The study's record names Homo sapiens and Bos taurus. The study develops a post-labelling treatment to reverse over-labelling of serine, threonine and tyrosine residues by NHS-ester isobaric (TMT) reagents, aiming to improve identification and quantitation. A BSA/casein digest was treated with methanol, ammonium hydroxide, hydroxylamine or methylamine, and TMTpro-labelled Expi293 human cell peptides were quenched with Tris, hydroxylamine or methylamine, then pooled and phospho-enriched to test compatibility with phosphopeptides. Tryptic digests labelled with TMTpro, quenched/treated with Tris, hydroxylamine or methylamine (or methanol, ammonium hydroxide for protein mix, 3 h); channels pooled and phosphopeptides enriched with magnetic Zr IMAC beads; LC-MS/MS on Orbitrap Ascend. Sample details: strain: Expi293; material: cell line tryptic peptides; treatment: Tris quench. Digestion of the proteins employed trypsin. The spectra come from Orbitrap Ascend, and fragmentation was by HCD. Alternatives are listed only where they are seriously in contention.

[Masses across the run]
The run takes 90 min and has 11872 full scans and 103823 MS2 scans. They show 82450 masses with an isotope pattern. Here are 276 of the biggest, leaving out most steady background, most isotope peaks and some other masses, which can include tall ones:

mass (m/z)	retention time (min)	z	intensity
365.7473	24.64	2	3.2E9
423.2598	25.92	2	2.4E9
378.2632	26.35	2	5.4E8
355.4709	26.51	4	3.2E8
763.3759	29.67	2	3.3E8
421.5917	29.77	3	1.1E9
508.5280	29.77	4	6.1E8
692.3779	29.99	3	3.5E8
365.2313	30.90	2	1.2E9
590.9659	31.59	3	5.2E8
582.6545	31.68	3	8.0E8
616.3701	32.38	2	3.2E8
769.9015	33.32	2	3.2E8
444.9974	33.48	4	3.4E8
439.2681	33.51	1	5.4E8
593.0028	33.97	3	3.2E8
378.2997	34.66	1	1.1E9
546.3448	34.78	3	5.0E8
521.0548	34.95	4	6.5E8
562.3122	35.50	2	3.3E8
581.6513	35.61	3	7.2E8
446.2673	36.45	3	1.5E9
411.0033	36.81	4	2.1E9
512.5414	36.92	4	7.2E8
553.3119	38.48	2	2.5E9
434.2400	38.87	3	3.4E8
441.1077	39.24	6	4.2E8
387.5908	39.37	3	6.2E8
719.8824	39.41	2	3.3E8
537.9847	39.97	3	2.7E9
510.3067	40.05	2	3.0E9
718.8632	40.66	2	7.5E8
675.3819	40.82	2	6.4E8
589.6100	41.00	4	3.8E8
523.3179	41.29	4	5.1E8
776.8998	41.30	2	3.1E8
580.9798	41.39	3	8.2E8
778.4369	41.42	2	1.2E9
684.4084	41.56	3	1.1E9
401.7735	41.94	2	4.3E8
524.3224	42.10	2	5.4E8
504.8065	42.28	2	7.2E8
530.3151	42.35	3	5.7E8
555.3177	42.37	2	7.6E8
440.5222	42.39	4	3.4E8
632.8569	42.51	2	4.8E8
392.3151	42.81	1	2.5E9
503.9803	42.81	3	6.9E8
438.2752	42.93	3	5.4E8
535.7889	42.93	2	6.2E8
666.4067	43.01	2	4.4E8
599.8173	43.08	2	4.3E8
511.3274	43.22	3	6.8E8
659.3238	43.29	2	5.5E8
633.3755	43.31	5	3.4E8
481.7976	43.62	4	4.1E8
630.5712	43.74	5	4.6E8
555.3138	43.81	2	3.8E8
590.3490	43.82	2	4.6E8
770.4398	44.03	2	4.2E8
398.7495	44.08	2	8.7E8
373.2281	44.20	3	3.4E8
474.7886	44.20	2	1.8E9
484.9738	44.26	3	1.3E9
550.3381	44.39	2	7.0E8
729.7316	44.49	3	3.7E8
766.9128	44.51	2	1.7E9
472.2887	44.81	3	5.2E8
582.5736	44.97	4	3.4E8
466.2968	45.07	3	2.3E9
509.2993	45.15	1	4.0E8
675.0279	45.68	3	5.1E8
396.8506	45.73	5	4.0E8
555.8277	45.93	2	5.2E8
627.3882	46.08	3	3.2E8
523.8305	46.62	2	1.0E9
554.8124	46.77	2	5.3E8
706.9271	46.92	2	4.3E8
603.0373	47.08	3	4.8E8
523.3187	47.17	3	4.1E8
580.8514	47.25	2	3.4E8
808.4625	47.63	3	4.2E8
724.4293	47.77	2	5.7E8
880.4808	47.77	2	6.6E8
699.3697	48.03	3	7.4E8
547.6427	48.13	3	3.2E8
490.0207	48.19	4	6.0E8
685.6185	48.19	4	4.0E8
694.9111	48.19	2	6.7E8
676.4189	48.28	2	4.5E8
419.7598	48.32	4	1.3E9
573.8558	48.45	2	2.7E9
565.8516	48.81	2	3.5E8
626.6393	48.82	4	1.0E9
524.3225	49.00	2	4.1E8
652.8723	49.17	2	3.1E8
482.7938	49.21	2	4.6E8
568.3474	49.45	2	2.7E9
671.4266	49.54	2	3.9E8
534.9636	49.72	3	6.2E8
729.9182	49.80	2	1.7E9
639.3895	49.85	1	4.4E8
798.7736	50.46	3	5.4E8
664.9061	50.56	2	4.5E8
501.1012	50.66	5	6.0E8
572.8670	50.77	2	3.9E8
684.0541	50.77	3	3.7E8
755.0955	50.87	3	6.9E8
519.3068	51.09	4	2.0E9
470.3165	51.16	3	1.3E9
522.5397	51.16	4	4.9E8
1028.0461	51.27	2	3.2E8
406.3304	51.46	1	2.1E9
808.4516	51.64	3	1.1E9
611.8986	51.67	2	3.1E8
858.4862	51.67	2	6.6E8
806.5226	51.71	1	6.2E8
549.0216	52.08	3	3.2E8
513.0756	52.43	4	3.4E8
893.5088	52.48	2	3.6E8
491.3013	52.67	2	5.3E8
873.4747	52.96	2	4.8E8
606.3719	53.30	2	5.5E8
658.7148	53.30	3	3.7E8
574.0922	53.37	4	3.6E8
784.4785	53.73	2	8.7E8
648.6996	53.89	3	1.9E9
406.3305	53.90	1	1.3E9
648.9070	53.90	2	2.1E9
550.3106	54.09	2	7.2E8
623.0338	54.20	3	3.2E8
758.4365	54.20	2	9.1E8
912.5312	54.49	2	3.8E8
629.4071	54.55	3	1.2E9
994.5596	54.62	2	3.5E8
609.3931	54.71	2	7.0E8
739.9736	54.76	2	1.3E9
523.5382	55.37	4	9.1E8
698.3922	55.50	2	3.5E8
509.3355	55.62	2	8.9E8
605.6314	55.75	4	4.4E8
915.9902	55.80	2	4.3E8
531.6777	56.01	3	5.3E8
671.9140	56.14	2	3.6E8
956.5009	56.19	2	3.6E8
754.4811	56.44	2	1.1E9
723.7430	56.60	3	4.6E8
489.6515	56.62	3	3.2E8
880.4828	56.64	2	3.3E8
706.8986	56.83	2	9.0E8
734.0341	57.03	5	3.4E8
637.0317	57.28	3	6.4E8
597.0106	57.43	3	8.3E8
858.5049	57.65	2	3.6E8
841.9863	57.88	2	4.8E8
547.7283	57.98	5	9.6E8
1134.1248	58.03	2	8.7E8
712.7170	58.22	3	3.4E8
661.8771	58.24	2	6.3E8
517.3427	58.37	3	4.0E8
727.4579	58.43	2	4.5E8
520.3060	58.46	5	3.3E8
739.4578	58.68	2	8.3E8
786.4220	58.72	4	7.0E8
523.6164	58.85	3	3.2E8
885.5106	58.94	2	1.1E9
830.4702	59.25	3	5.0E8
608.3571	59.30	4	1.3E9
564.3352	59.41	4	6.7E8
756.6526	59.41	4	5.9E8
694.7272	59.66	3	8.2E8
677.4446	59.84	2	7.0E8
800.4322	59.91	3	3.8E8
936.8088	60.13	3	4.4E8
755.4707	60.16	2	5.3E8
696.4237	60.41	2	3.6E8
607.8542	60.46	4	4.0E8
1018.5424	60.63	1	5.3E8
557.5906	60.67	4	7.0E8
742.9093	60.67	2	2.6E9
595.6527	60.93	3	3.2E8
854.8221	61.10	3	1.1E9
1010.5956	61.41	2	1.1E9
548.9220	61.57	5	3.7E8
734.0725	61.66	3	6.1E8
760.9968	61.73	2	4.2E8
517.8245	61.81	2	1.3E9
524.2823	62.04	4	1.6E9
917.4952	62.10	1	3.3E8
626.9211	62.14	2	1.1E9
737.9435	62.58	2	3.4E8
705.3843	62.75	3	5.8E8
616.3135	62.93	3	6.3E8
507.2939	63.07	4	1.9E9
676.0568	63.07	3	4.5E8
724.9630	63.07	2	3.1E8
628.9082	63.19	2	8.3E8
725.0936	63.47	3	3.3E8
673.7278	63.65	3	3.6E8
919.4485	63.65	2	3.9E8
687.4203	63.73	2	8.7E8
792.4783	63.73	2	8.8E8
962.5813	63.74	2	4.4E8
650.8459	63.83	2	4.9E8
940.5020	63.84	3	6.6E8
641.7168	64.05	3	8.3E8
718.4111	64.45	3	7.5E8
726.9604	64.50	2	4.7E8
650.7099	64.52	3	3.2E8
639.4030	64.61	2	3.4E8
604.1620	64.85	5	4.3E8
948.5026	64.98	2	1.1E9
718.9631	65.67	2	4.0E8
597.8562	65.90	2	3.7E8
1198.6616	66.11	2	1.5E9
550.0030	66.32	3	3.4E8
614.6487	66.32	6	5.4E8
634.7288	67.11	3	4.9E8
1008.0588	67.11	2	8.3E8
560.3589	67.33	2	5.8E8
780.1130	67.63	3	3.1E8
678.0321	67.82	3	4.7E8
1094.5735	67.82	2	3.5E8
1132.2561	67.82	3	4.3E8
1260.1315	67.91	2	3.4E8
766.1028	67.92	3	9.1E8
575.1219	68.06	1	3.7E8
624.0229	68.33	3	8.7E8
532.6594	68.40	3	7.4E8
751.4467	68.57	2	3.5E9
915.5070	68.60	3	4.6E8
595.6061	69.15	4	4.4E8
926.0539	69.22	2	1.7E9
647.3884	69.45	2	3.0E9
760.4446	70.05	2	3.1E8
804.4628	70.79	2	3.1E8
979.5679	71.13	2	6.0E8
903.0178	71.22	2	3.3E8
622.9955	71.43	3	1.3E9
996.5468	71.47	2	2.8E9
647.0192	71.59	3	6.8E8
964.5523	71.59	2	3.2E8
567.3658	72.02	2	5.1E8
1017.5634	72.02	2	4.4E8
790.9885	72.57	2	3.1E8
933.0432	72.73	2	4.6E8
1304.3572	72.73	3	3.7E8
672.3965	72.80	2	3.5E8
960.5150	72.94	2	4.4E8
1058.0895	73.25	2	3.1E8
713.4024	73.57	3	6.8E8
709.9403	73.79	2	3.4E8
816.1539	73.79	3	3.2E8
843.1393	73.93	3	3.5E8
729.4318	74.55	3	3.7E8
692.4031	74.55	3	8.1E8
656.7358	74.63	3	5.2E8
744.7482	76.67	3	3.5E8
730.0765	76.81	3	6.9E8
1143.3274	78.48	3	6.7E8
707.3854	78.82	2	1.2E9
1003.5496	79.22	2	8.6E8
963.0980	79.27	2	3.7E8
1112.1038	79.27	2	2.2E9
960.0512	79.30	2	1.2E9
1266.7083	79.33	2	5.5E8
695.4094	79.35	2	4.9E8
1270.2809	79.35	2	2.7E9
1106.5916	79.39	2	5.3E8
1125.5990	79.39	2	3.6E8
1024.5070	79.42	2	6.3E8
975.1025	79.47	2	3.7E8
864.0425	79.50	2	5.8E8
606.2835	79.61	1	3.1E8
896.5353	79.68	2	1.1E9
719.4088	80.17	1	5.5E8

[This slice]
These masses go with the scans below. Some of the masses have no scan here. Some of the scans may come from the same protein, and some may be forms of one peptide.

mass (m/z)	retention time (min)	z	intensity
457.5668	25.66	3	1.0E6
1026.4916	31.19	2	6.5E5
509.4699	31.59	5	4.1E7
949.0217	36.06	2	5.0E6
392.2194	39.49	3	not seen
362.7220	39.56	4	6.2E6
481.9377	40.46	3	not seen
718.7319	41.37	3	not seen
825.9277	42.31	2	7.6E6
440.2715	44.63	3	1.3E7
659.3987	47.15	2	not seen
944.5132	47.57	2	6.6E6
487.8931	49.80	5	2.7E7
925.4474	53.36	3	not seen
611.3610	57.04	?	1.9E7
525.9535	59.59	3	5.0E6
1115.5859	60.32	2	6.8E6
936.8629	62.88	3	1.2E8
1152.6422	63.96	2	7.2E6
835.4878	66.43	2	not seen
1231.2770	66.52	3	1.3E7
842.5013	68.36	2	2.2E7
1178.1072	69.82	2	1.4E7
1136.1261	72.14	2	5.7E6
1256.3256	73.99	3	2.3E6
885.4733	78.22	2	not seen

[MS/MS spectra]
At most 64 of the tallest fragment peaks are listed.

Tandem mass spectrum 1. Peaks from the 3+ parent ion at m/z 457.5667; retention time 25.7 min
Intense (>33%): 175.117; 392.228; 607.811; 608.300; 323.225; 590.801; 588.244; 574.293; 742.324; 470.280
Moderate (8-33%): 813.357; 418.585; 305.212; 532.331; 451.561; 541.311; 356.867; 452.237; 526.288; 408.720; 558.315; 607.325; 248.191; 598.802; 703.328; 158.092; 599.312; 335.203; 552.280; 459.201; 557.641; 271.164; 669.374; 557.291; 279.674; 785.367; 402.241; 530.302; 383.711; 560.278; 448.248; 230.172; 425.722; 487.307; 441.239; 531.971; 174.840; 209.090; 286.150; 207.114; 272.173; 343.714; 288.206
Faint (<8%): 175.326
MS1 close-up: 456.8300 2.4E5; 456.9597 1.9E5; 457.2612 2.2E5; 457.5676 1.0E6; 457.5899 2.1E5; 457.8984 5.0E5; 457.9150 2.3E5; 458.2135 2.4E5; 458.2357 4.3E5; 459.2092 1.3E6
Matched peaks: 175.117 (y1 +R) | 487.307 (y4 +GVR) | 279.674 (y5(2+) +A) | 392.228 (y8(2+) +PGA) | 459.201 (b3 +(ac)-MER) | 588.244 (b4 +E) | 742.324 (b6 +PG) | 813.357 (b7 +A) | 598.802 (b11(2+)) | 158.092 (y1-NH3) | 470.280 (y4-NH3) | 541.311 (y5-NH3) | 271.164 (y5-NH3(2+)) | 669.374 (y7-NH3) | 448.248 (y9-NH3(2+)) | 526.288 (y10-NH3(2+)) | 590.801 (y11-NH3(2+)) | 451.561 (p-H2O(3+)) | 286.150 (ER internal)
Match: (ac)-MEREPGAAGVRR, probability 0.99

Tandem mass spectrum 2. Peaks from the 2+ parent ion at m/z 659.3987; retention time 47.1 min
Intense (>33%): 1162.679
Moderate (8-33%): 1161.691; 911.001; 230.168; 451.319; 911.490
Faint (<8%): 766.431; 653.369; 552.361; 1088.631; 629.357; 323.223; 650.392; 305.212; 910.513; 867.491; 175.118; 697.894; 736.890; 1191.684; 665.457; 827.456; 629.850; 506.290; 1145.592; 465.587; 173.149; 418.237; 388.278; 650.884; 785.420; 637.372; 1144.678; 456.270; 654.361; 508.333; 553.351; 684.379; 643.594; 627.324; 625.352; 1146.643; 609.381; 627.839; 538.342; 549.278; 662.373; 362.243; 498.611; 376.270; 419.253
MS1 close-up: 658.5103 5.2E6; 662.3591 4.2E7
Matched peaks: 451.319 (y1 +K(tmtpro)) | 552.361 (y2 +T) | 665.457 (y3 +I) | 419.253 (b2 +(tmtpro)-GG) | 506.290 (b3 +S) | 653.369 (b4 +F) | 766.431 (b5 +I) | 867.491 (b6 +T) | 650.392 (p-H2O(2+)) | 650.884 (p-NH3(2+)) | 305.212 (tag ion)
Match: (tmtpro)-GGSFITK(tmtpro), probability 0.95

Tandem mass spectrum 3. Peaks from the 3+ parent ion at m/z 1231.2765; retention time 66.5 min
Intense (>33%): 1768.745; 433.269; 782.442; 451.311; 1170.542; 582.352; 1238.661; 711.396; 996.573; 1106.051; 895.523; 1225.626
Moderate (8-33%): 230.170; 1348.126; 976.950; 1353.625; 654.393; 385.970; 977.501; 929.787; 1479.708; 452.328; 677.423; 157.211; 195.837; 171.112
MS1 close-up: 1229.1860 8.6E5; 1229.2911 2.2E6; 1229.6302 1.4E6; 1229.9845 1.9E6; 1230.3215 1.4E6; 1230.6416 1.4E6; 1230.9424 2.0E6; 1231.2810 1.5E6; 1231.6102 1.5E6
Matched peaks: 451.311 (y1 +K(tmtpro)) | 582.352 (y2 +M) | 711.396 (y3 +E) | 782.442 (y4 +A) | 895.523 (y5 +L) | 996.573 (y6 +T) | 1238.661 (y8 +NQ) | 433.269 (b1 +(tmtpro)-Q)
Match: (tmtpro)-QPSK(tmtpro)EEEEEEEEEQLNQTLAEMK(tmtpro) picked at isotope +2, probability 0.55; (tmtpro)-QPSK(tmtpro)EEEEEEEEEQ(deam)LNQTLAEMK(tmtpro) picked at isotope +1, probability 0.30
The extra dalton could be deamidation or an isotope peak.

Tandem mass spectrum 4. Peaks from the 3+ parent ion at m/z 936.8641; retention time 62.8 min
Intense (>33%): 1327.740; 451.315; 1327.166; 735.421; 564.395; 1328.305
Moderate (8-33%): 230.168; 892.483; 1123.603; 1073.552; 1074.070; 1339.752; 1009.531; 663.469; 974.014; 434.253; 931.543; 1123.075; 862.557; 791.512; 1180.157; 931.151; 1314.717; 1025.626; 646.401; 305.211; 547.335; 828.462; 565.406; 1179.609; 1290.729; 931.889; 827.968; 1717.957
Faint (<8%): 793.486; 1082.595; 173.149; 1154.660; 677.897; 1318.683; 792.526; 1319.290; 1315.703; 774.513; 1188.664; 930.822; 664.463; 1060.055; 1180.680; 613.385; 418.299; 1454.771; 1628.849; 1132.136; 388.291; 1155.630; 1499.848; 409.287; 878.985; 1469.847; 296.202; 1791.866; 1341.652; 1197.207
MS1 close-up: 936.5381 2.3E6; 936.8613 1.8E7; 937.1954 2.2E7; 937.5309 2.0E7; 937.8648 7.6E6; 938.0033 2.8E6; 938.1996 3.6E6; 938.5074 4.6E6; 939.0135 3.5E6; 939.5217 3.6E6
Matched peaks: 451.315 (y1 +K(tmtpro)) | 564.395 (y2 +I) | 663.469 (y3 +V) | 791.512 (y4 +Q) | 862.557 (y5 +A) | 1025.626 (y6 +Y) | 1154.660 (y7 +E) | 1339.752 (y9 +GQ) | 1454.771 (y10 +D) | 434.253 (b1 +(tmtpro)-E) | 547.335 (b2 +L) | 646.401 (b3 +V) | 793.486 (b4 +F) | 613.385 (b5(2+) +K(tmtpro)) | 677.897 (b6(2+) +E) | 1469.847 (b7 +D) | 735.421 (b7(2+)) | 827.968 (b9(2+) +GQ) | 892.483 (b10(2+) +E) | 974.014 (b11(2+) +Y) | 1009.531 (b12(2+) +A) | 1073.552 (b13(2+) +Q) | 1123.075 (b14(2+) +V) | 774.513 (y4-NH3) | 792.526 (LVFK(tmtpro) internal) | 305.211 (tag ion) | 828.462 (b9(2+)+i)
Match: (tmtpro)-ELVFK(tmtpro)EDGQEYAQVIK(tmtpro), probability 0.99

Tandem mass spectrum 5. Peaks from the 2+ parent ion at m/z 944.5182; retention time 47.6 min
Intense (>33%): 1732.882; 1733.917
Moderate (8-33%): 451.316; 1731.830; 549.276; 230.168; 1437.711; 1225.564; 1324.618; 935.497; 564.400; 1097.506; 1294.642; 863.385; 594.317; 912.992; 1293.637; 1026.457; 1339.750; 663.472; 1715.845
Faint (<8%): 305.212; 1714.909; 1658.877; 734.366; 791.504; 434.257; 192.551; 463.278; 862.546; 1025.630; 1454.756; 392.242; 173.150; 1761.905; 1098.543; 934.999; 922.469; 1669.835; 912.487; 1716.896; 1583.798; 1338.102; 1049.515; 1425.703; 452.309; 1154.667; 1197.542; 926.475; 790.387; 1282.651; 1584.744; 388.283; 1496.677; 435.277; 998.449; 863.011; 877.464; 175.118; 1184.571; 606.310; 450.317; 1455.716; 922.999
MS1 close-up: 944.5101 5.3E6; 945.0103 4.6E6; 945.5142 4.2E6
Against scan 4, the neutral mass is about 920.55 Da lighter. Recurring here: that scan's b1, y1, y2, y3, y6, y7, y9 and y10.
Matched peaks: 451.316 (y1 +K(tmtpro)) | 564.400 (y2 +I) | 663.472 (y3 +V) | 1025.630 (y6 +YAQ) | 1154.667 (y7 +E) | 1339.750 (y9 +GQ) | 1454.756 (y10 +D) | 434.257 (b1 +(tmtpro)-E) | 549.276 (b2 +D) | 606.310 (b3 +G) | 734.366 (b4 +Q) | 1026.457 (b6 +EY) | 1097.506 (b7 +A) | 1225.564 (b8 +Q) | 1324.618 (b9 +V) | 1437.711 (b10 +I) | 935.497 (p-H2O(2+)) | 305.212 (tag ion)
Match: (tmtpro)-EDGQEYAQVIK(tmtpro), probability 0.90

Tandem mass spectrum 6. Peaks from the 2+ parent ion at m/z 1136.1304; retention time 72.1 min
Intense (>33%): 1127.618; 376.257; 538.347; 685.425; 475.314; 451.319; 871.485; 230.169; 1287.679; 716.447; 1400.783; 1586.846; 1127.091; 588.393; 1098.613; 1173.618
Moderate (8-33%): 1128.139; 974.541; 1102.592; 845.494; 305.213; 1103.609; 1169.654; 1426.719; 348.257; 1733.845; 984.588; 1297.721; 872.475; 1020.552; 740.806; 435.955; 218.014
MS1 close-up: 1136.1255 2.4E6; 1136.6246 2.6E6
Matched peaks: 451.319 (y1 +K(tmtpro)) | 538.347 (y2 +S) | 685.425 (y3 +F) | 871.485 (y4 +W) | 984.588 (y5 +L) | 1098.613 (y6 +N) | 1169.654 (y7 +A) | 1297.721 (y8 +Q) | 376.257 (b1 +(tmtpro)-A) | 475.314 (b2 +V) | 588.393 (b3 +L) | 716.447 (b4 +Q) | 845.494 (b5 +E) | 974.541 (b6 +E) | 1102.592 (b7 +Q) | 1173.618 (b8 +A) | 1287.679 (b9 +N) | 1400.783 (b10 +L) | 1586.846 (b11 +W) | 348.257 (a1) | 1127.618 (p-NH3(2+)) | 305.213 (tag ion)
Match: (tmtpro)-AVLQEEQANLWFSK(tmtpro), probability 0.99

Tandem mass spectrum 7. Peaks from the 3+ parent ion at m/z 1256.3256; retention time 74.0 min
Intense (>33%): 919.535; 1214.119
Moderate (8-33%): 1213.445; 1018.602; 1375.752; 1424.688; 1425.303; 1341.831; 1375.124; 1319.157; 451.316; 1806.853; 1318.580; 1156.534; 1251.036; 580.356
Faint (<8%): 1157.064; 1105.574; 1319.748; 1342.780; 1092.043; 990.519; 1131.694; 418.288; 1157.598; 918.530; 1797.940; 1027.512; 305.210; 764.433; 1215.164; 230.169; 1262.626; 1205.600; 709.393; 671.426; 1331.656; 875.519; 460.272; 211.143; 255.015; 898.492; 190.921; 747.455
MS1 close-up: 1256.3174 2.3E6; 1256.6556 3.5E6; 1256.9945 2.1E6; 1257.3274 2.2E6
Matched peaks: 451.316 (y1 +K(tmtpro)) | 580.356 (y2 +E) | 709.393 (y3 +E) | 919.535 (y5 +PL) | 460.272 (y5(2+)) | 1018.602 (y6 +V) | 1131.694 (y7 +L) | 1341.831 (y9 +PL) | 671.426 (y9(2+)) | 747.455 (b4) | 875.519 (b5 +Q) | 1105.574 (b7 +DD) | 898.492 (b10(2+) +K(tmtpro)EE) | 1027.512 (b12(2+) +EE) | 1092.043 (b13(2+) +E) | 211.143 (PL internal)
Match: (tmtpro)-LTEVQDDK(tmtpro)EEEEEENPLLVPLEEK(tmtpro), probability 0.99

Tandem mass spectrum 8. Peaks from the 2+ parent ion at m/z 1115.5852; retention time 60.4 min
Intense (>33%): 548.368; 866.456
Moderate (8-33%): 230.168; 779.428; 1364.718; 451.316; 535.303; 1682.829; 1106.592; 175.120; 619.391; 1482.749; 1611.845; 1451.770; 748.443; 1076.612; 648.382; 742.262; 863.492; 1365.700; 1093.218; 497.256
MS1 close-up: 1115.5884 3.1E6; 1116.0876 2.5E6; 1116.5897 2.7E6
Matched peaks: 451.316 (y1 +K(tmtpro)) | 548.368 (y2 +P) | 748.443 (y4 +EA) | 863.492 (y5 +D) | 1364.718 (y9) | 1451.770 (y10 +S) | 535.303 (b2 +(tmtpro)-TE) | 648.382 (b3 +I) | 779.428 (b4 +M) | 866.456 (b5 +S) | 1076.612 (b7 +PL) | 1482.749 (b10 +YQD) | 1682.829 (b12 +EA) | 1106.592 (p-H2O(2+))
Match: (tmtpro)-TEIMSPLYQDEAPK(tmtpro), probability 0.99

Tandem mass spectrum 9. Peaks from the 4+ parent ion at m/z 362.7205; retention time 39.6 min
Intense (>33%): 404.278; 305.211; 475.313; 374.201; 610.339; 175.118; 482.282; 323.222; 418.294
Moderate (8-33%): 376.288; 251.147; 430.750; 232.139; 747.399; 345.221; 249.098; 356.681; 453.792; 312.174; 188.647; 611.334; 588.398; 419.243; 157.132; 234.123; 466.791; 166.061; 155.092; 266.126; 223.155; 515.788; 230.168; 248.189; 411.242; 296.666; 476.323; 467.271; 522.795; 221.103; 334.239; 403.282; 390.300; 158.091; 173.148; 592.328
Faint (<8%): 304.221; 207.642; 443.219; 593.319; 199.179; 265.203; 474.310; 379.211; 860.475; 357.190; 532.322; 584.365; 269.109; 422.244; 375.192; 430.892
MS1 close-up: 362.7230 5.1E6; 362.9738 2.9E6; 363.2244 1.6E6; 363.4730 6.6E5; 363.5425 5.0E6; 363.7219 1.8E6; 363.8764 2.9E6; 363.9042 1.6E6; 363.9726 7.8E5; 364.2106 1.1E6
Matched peaks: 175.118 (y1 +R) | 232.139 (y2 +G) | 345.221 (y3 +L) | 482.282 (y4 +H) | 610.339 (y5 +Q) | 747.399 (y6 +H) | 374.201 (y6(2+)) | 860.475 (y7 +I) | 430.750 (y7(2+)) | 522.795 (y9(2+) +AI) | 404.278 (b1 +(tmtpro)-V) | 475.313 (b2 +A) | 588.398 (b3 +I) | 158.091 (y1-NH3) | 593.319 (y5-NH3) | 376.288 (a1) | 223.155 (IH-CO internal) | 251.147 (IH internal) | 305.211 (tag ion)
Match: (tmtpro)-VAIIHQHLGR, probability 0.99

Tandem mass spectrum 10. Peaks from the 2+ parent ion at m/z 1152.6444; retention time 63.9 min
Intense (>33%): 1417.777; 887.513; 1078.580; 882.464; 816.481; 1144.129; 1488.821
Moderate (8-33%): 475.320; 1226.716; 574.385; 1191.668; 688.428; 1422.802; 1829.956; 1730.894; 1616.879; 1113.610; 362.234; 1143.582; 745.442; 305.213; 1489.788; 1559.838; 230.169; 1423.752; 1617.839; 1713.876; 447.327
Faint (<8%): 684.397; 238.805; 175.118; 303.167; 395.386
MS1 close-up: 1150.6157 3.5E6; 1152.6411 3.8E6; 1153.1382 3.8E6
Matched peaks: 175.118 (y1 +R) | 882.464 (y10) | 1078.580 (y12 +PV) | 1191.668 (y13 +L) | 1417.777 (y15 +PE) | 1488.821 (y16 +A) | 1559.838 (y17 +A) | 1616.879 (y18 +G) | 1730.894 (y19 +N) | 1829.956 (y20 +V) | 362.234 (b1 +(tmtpro)-G) | 475.320 (b2 +I) | 574.385 (b3 +V) | 688.428 (b4 +N) | 745.442 (b5 +G) | 816.481 (b6 +A) | 887.513 (b7 +A) | 1113.610 (b9 +PE) | 1226.716 (b10 +L) | 1422.802 (b12 +PV) | 1713.876 (y19-NH3) | 447.327 (a2) | 1144.129 (p-NH3(2+)) | 305.213 (tag ion)
Match: (tmtpro)-GIVNGAAPELPVPTGGPAVGAR, probability 0.99

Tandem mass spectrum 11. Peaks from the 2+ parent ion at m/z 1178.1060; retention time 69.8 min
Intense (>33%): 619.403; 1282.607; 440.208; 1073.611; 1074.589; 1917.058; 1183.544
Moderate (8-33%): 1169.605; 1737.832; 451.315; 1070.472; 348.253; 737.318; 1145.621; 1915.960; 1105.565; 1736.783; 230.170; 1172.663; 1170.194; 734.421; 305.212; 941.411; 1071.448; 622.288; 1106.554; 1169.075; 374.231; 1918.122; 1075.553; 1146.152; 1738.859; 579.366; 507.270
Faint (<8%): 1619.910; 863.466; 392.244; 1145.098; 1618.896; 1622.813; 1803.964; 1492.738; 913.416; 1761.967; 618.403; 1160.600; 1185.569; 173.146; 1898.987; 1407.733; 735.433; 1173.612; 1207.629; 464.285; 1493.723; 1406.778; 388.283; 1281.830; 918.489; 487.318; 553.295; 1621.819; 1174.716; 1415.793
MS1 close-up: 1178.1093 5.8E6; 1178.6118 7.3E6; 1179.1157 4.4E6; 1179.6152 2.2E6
Matched peaks: 451.315 (y1 +K(tmtpro)) | 619.403 (y3 +PA) | 734.421 (y4 +D) | 863.466 (y5 +E) | 1073.611 (y7 +PI) | 1172.663 (y8 +V) | 1618.896 (y12) | 392.244 (b1 +(tmtpro)-S) | 507.270 (b2 +D) | 622.288 (b3 +D) | 737.318 (b4 +D) | 941.411 (b6 +GF) | 1070.472 (b7 +E) | 1183.544 (b8 +I) | 1282.607 (b9 +V) | 1492.738 (b11 +PI) | 1621.819 (b12 +E) | 1736.783 (b13 +D) | 913.416 (a6) | 1169.605 (p-NH3(2+)) | 305.212 (tag ion) | 1619.910 (y12+i) | 1622.813 (b12+i)
Match: (tmtpro)-SDDDGFEIVPIEDPAK(tmtpro), probability 0.99

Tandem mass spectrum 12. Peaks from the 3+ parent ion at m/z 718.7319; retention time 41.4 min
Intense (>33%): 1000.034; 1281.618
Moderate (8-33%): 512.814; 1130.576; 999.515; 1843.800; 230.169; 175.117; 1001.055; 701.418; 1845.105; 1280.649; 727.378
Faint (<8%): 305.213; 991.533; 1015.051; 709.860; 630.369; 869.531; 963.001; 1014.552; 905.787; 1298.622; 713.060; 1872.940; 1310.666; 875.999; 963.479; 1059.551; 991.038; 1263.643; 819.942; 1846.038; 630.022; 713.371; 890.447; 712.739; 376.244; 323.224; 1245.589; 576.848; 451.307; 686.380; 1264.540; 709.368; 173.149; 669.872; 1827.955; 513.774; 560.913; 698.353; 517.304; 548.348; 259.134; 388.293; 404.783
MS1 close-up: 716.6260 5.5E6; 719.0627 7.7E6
Matched peaks: 175.117 (y1 +R) | 517.304 (y4 +LQT) | 701.418 (y6 +AI) | 1059.551 (y10) | 1130.576 (y11 +A) | 1245.589 (y12 +D) | 376.244 (b1 +(tmtpro)-A) | 404.783 (b2(2+) +K(tmtpro)) | 512.814 (b4(2+) +TD) | 576.848 (b6(2+) +AG) | 669.872 (b8(2+) +GE) | 727.378 (b9(2+) +D) | 875.999 (b12(2+) +AIL) | 259.134 (y2-NH3) | 712.739 (p-H2O(3+)) | 713.060 (p-NH3(3+)) | 305.213 (tag ion)
Match: (tmtpro)-AK(tmtpro)TDAGGEDAILQTR, probability 0.99

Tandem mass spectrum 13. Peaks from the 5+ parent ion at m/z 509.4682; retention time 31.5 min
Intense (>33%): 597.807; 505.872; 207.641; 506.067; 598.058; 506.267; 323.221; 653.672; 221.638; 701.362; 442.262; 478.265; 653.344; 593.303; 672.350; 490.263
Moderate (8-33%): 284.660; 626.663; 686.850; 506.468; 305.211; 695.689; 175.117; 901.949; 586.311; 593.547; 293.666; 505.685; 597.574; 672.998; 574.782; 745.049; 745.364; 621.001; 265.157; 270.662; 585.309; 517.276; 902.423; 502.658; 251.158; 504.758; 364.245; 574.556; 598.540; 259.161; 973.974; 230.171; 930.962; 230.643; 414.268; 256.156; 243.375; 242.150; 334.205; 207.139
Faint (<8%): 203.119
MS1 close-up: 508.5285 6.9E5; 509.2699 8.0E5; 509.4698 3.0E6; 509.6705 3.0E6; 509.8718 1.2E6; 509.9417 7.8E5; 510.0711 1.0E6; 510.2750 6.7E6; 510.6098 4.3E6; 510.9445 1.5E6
Matched peaks: none made
Match: unassigned

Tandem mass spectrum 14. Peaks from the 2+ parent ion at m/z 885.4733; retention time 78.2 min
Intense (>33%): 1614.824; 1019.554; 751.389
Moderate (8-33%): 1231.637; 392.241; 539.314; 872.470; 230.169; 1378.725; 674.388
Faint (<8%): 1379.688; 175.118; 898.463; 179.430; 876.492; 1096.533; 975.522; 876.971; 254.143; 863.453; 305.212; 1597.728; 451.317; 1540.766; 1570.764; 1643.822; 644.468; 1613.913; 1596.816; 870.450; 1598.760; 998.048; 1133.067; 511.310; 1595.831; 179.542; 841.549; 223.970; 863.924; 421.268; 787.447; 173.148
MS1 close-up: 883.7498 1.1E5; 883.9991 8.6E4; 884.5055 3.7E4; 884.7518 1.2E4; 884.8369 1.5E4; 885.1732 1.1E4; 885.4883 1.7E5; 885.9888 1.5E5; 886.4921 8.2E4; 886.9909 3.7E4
Matched peaks: 175.118 (y1 +R) | 674.388 (y6) | 1019.554 (y9 +FPT) | 1231.637 (y11 +PD) | 1378.725 (y12 +F) | 392.241 (b1 +(tmtpro)-S) | 539.314 (b2 +F) | 751.389 (b4 +PD) | 898.463 (b5 +F) | 1595.831 (b12) | 511.310 (a2) | 876.492 (p-H2O(2+)) | 876.971 (p-NH3(2+)) | 305.212 (tag ion)
Match: (tmtpro)-SFPDFPTPGVVFR, probability 0.99

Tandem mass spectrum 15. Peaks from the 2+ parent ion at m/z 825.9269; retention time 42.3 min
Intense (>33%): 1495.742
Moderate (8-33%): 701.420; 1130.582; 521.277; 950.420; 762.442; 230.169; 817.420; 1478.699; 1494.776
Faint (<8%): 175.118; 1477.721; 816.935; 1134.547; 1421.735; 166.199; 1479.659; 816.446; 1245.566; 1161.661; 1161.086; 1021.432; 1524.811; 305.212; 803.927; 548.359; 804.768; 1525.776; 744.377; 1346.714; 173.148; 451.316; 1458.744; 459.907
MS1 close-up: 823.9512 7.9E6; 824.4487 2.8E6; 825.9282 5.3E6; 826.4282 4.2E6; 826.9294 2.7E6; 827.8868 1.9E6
Against scan 12, the neutral mass is about 503.33 Da lighter. Shared peaks include that scan's y1, y6 and y11.
Matched peaks: 175.118 (y1 +R) | 701.420 (y6) | 816.446 (y7 +D) | 1130.582 (y11) | 950.420 (b7) | 1134.547 (b9 +AI) | 521.277 (y10-H2O(2+)) | 1458.744 (b12-H2O) | 816.935 (p-H2O(2+)) | 817.420 (p-NH3(2+)) | 305.212 (tag ion)
Match: (tmtpro)-TDAGGEDAILQTR, probability 0.90

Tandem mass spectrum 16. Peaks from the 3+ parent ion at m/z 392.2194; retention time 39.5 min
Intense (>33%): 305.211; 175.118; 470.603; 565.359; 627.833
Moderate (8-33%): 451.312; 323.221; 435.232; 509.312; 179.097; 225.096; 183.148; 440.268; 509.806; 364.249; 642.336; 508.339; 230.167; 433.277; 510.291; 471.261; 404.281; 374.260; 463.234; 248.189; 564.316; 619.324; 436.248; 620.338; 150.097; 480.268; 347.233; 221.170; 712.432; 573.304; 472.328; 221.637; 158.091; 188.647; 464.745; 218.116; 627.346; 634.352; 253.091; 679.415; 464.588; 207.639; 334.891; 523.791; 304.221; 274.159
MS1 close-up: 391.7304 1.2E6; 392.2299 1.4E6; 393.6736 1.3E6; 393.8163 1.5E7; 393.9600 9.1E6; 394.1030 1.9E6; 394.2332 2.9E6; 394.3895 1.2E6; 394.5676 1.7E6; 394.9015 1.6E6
Matched peaks: none made
Match: none found

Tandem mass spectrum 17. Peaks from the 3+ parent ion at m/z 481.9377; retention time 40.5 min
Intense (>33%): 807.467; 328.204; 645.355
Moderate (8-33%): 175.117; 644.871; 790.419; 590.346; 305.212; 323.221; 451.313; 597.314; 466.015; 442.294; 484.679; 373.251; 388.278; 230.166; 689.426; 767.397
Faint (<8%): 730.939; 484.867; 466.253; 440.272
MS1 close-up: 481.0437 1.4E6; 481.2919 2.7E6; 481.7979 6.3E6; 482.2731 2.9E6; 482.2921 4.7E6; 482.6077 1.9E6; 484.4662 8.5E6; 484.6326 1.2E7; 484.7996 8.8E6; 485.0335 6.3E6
Matched peaks: none made
Match: unidentified

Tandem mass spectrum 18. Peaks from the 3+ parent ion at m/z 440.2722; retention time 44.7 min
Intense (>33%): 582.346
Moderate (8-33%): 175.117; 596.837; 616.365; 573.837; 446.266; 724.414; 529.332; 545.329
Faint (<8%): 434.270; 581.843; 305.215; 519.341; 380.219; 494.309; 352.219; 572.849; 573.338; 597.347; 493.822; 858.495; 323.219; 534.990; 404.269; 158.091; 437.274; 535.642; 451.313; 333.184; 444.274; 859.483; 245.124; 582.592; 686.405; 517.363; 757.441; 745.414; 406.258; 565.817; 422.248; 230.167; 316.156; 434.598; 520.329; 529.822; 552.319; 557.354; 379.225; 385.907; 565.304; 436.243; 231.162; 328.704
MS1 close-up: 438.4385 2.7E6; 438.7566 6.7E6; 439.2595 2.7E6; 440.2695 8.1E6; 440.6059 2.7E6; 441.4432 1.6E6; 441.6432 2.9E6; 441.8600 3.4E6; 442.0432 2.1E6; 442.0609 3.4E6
Matched peaks: 175.117 (y1 +R) | 333.184 (y3 +AS) | 446.266 (y4 +L) | 545.329 (y5 +V) | 616.365 (y6 +A) | 745.414 (y7 +E) | 858.495 (y8 +L) | 231.162 (b1(2+) +(tmtpro)-R) | 352.219 (b3(2+) +LE) | 437.274 (b5(2+) +AV) | 493.822 (b6(2+) +L) | 529.332 (b7(2+) +A) | 572.849 (b8(2+) +S) | 158.091 (y1-NH3) | 245.124 (y2-NH3) | 316.156 (y3-NH3) | 686.405 (b3-NH3) | 757.441 (b4-NH3) | 379.225 (b4-NH3(2+)) | 520.329 (b7-H2O(2+)) | 434.270 (p-H2O(3+)) | 434.598 (p-NH3(3+))
Match: (tmtpro)-RLEAVLASR, probability 0.99

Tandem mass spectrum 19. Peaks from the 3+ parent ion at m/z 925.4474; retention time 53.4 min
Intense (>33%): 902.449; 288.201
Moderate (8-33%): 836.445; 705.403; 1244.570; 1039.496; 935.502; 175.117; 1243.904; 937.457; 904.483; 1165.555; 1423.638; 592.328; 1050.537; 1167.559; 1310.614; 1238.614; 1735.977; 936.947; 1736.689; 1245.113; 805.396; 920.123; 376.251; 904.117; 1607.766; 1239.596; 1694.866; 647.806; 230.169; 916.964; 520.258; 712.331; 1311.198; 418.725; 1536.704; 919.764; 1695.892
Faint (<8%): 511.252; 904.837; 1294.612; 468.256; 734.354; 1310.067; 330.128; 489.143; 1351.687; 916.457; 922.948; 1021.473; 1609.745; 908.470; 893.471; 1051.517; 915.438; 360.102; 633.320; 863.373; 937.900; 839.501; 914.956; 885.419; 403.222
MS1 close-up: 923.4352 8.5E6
Matched peaks: 175.117 (y1 +R) | 288.201 (y2 +I) | 403.222 (y3 +D) | 633.320 (y5 +TE) | 734.354 (y6 +T) | 805.396 (y7 +A) | 902.449 (y8 +P) | 1039.496 (y9 +H) | 520.258 (y9(2+)) | 1167.559 (y10 +Q) | 1238.614 (y11 +A) | 1351.687 (y12 +L) | 1609.745 (y14 +EE) | 376.251 (b1 +(tmtpro)-A) | 592.328 (b3 +SE) | 705.403 (b4 +I) | 836.445 (b5 +M) | 935.502 (b6 +V) | 1050.537 (b7 +D) | 1165.555 (b8 +D) | 1294.612 (b9 +E) | 1423.638 (b10 +E) | 1536.704 (b11 +L) | 1607.766 (b12 +A) | 936.947 (b14(2+) +QH) | 885.419 (y8-NH3) | 511.252 (y9-H2O(2+)) | 919.764 (p-NH3(3+)) | 330.128 (VDD internal) | 360.102 (DDE internal) | 489.143 (DDEE internal) | 937.457 (b14(2+)+i)
Match: (tmtpro)-ASEIMVDDEELAQHPATTEDIR, probability 0.99

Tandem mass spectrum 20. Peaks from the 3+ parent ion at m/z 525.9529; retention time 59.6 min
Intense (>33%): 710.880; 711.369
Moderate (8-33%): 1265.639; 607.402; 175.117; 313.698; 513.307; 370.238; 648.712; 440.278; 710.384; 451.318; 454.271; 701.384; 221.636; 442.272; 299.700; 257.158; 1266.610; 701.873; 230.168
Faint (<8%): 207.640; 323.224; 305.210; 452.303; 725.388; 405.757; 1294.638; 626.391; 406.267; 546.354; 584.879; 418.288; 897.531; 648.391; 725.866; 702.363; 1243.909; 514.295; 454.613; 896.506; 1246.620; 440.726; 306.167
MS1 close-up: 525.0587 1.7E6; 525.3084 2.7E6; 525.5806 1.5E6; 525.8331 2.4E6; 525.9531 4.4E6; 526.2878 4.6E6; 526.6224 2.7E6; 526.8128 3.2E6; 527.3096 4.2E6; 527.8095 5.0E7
Matched peaks: 175.117 (y1 +R) | 442.272 (b1 +(tmtpro)-H) | 221.636 (b1(2+)) | 513.307 (b2 +A) | 257.158 (b2(2+)) | 626.391 (b3 +L) | 313.698 (b3(2+)) | 370.238 (b4(2+) +L) | 405.757 (b5(2+) +A) | 701.384 (b11(2+)) | 454.271 (b6-NH3(2+)) | 305.210 (tag ion)
Match: (tmtpro)-HALLANGSVM(ox)SR, probability 0.98

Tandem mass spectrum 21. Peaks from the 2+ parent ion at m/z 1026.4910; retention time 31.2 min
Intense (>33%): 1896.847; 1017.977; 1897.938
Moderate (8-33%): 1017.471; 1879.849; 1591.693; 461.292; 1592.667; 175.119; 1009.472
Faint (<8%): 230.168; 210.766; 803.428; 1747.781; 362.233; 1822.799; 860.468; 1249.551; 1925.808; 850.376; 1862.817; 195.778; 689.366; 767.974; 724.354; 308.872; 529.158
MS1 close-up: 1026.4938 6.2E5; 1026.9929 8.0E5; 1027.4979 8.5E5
Matched peaks: 175.119 (y1 +R) | 1249.551 (y14) | 1591.693 (y18) | 362.233 (b1 +(tmtpro)-G) | 803.428 (b6) | 860.468 (b7 +G) | 1017.977 (p-NH3(2+))
Match: (tmtpro)-GVGGNNGGNGNGGGAFSQAR, probability 0.90

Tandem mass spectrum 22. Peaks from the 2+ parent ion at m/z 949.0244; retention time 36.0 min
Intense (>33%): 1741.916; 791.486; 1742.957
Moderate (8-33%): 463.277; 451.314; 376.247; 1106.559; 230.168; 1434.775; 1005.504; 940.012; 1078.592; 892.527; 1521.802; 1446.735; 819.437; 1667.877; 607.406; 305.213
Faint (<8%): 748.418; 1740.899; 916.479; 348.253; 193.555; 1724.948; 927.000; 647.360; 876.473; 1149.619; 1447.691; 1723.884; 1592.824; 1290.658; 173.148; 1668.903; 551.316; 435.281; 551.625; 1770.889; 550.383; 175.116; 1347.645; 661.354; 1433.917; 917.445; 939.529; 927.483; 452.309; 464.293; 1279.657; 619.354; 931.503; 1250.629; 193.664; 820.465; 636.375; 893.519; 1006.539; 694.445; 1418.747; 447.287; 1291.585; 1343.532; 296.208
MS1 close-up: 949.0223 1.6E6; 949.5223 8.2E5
Matched peaks: 451.314 (y1 +K(tmtpro)) | 550.383 (y2 +V) | 607.406 (y3 +G) | 694.445 (y4 +S) | 791.486 (y5 +P) | 892.527 (y6 +T) | 1078.592 (y8 +GE) | 1149.619 (y9 +A) | 1434.775 (y12 +PST) | 1521.802 (y13 +S) | 376.247 (b1 +(tmtpro)-A) | 463.277 (b2 +S) | 647.360 (b4 +PS) | 748.418 (b5 +T) | 819.437 (b6 +A) | 876.473 (b7 +G) | 1005.504 (b8 +E) | 1106.559 (b9 +T) | 1290.658 (b11 +PS) | 1347.645 (b12 +G) | 1446.735 (b13 +V) | 348.253 (a1) | 435.281 (a2) | 940.012 (p-H2O(2+)) | 305.213 (tag ion)
Match: (tmtpro)-ASPSTAGETPSGVK(tmtpro), probability 0.99

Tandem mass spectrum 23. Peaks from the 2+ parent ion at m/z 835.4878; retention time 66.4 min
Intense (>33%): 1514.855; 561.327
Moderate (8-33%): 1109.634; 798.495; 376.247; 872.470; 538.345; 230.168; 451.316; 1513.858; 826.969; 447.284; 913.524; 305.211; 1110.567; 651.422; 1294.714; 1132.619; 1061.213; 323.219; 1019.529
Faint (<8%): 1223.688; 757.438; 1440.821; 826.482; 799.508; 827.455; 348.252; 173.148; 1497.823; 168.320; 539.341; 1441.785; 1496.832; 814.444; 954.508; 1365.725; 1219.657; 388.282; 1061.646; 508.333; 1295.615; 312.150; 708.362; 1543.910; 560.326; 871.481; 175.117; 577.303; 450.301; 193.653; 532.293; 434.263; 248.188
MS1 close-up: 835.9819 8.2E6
Matched peaks: 451.316 (y1 +K(tmtpro)) | 538.345 (y2 +S) | 651.422 (y3 +L) | 798.495 (y4 +F) | 913.524 (y5 +D) | 1109.634 (y7 +PV) | 1223.688 (y8 +N) | 1294.714 (y9 +A) | 376.247 (b1 +(tmtpro)-A) | 447.284 (b2 +A) | 561.327 (b3 +N) | 757.438 (b5 +PV) | 872.470 (b6 +D) | 1019.529 (b7 +F) | 1132.619 (b8 +L) | 1219.657 (b9 +S) | 348.252 (a1) | 826.482 (p-H2O(2+)) | 826.969 (p-NH3(2+)) | 312.150 (PVD internal) | 305.211 (tag ion)
Match: (tmtpro)-AANPVDFLSK(tmtpro), probability 0.99

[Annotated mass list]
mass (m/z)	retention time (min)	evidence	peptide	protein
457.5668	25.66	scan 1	(ac)-MEREPGAAGVRR	NOC4L
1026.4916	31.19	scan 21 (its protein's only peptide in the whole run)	(tmtpro)-GVGGNNGGNGNGGGAFSQAR	SP1 (rests on one peptide)
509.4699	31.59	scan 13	no label	-
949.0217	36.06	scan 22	(tmtpro)-ASPSTAGETPSGVK(tmtpro)	EIF2B4
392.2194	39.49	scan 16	no label	-
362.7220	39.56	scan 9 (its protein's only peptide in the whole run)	(tmtpro)-VAIIHQHLGR	BRAP (rests on one peptide)
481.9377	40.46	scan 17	no label	-
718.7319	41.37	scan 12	(tmtpro)-AK(tmtpro)TDAGGEDAILQTR	ATG3
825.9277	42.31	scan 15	(tmtpro)-TDAGGEDAILQTR	ATG3
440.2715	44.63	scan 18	(tmtpro)-RLEAVLASR	NOC4L
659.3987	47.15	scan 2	(tmtpro)-GGSFITK(tmtpro)	FTSJ3
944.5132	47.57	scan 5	(tmtpro)-EDGQEYAQVIK(tmtpro)	EIF1AY (or a close relative)
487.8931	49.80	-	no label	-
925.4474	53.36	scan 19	(tmtpro)-ASEIMVDDEELAQHPATTEDIR	FTSJ3
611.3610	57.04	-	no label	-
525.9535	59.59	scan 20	(tmtpro)-HALLANGSVM(ox)SR	EIF2B4
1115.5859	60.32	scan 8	(tmtpro)-TEIMSPLYQDEAPK(tmtpro)	FTSJ3
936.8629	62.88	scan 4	(tmtpro)-ELVFK(tmtpro)EDGQEYAQVIK(tmtpro)	EIF1AY (or a close relative)
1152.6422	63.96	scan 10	(tmtpro)-GIVNGAAPELPVPTGGPAVGAR	ATP6V1B2
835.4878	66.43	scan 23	(tmtpro)-AANPVDFLSK(tmtpro)	FTSJ3
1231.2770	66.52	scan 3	(tmtpro)-QPSK(tmtpro)EEEEEEEEEQLNQTLAEMK(tmtpro) picked at isotope +2 (uncertain)	FTSJ3
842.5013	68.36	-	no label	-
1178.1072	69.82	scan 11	(tmtpro)-SDDDGFEIVPIEDPAK(tmtpro)	FTSJ3
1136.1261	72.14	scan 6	(tmtpro)-AVLQEEQANLWFSK(tmtpro)	FTSJ3
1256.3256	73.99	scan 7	(tmtpro)-LTEVQDDK(tmtpro)EEEEEENPLLVPLEEK(tmtpro)	FTSJ3
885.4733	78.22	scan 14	(tmtpro)-SFPDFPTPGVVFR	APRT

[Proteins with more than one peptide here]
- Scans 1 and 18: 2 peptides of Nucleolar complex protein 4 homolog (NOC4L, Q9BVI4). These scans cover residues 1-12 and 17-25 of its 516 residues.
- Scans 2, 3, 6, 7, 8, 11, 19 and 23: 8 peptides of pre-rRNA 2'-O-ribose RNA methyltransferase FTSJ3 (FTSJ3, Q8IY81). These scans cover residues 151-157, 260-291, 354-376, 495-532, 580-593 and 644-659 of its 847 residues.
- Scans 4 and 5: 2 peptides of Eukaryotic translation initiation factor 1A, Y-chromosomal (EIF1AY, O14602). These scans cover residues 25-40 of its 144 residues. Each could also come from a close relative.
- Scans 12 and 15: 2 peptides of Ubiquitin-like-conjugating enzyme ATG3 (ATG3, Q9NT62). These scans cover residues 184-198 of its 314 residues.
- Scans 20 and 22: 2 peptides of Translation initiation factor eIF2B subunit delta (EIF2B4, Q9UI10). These scans cover residues 129-142 and 406-417 of its 523 residues.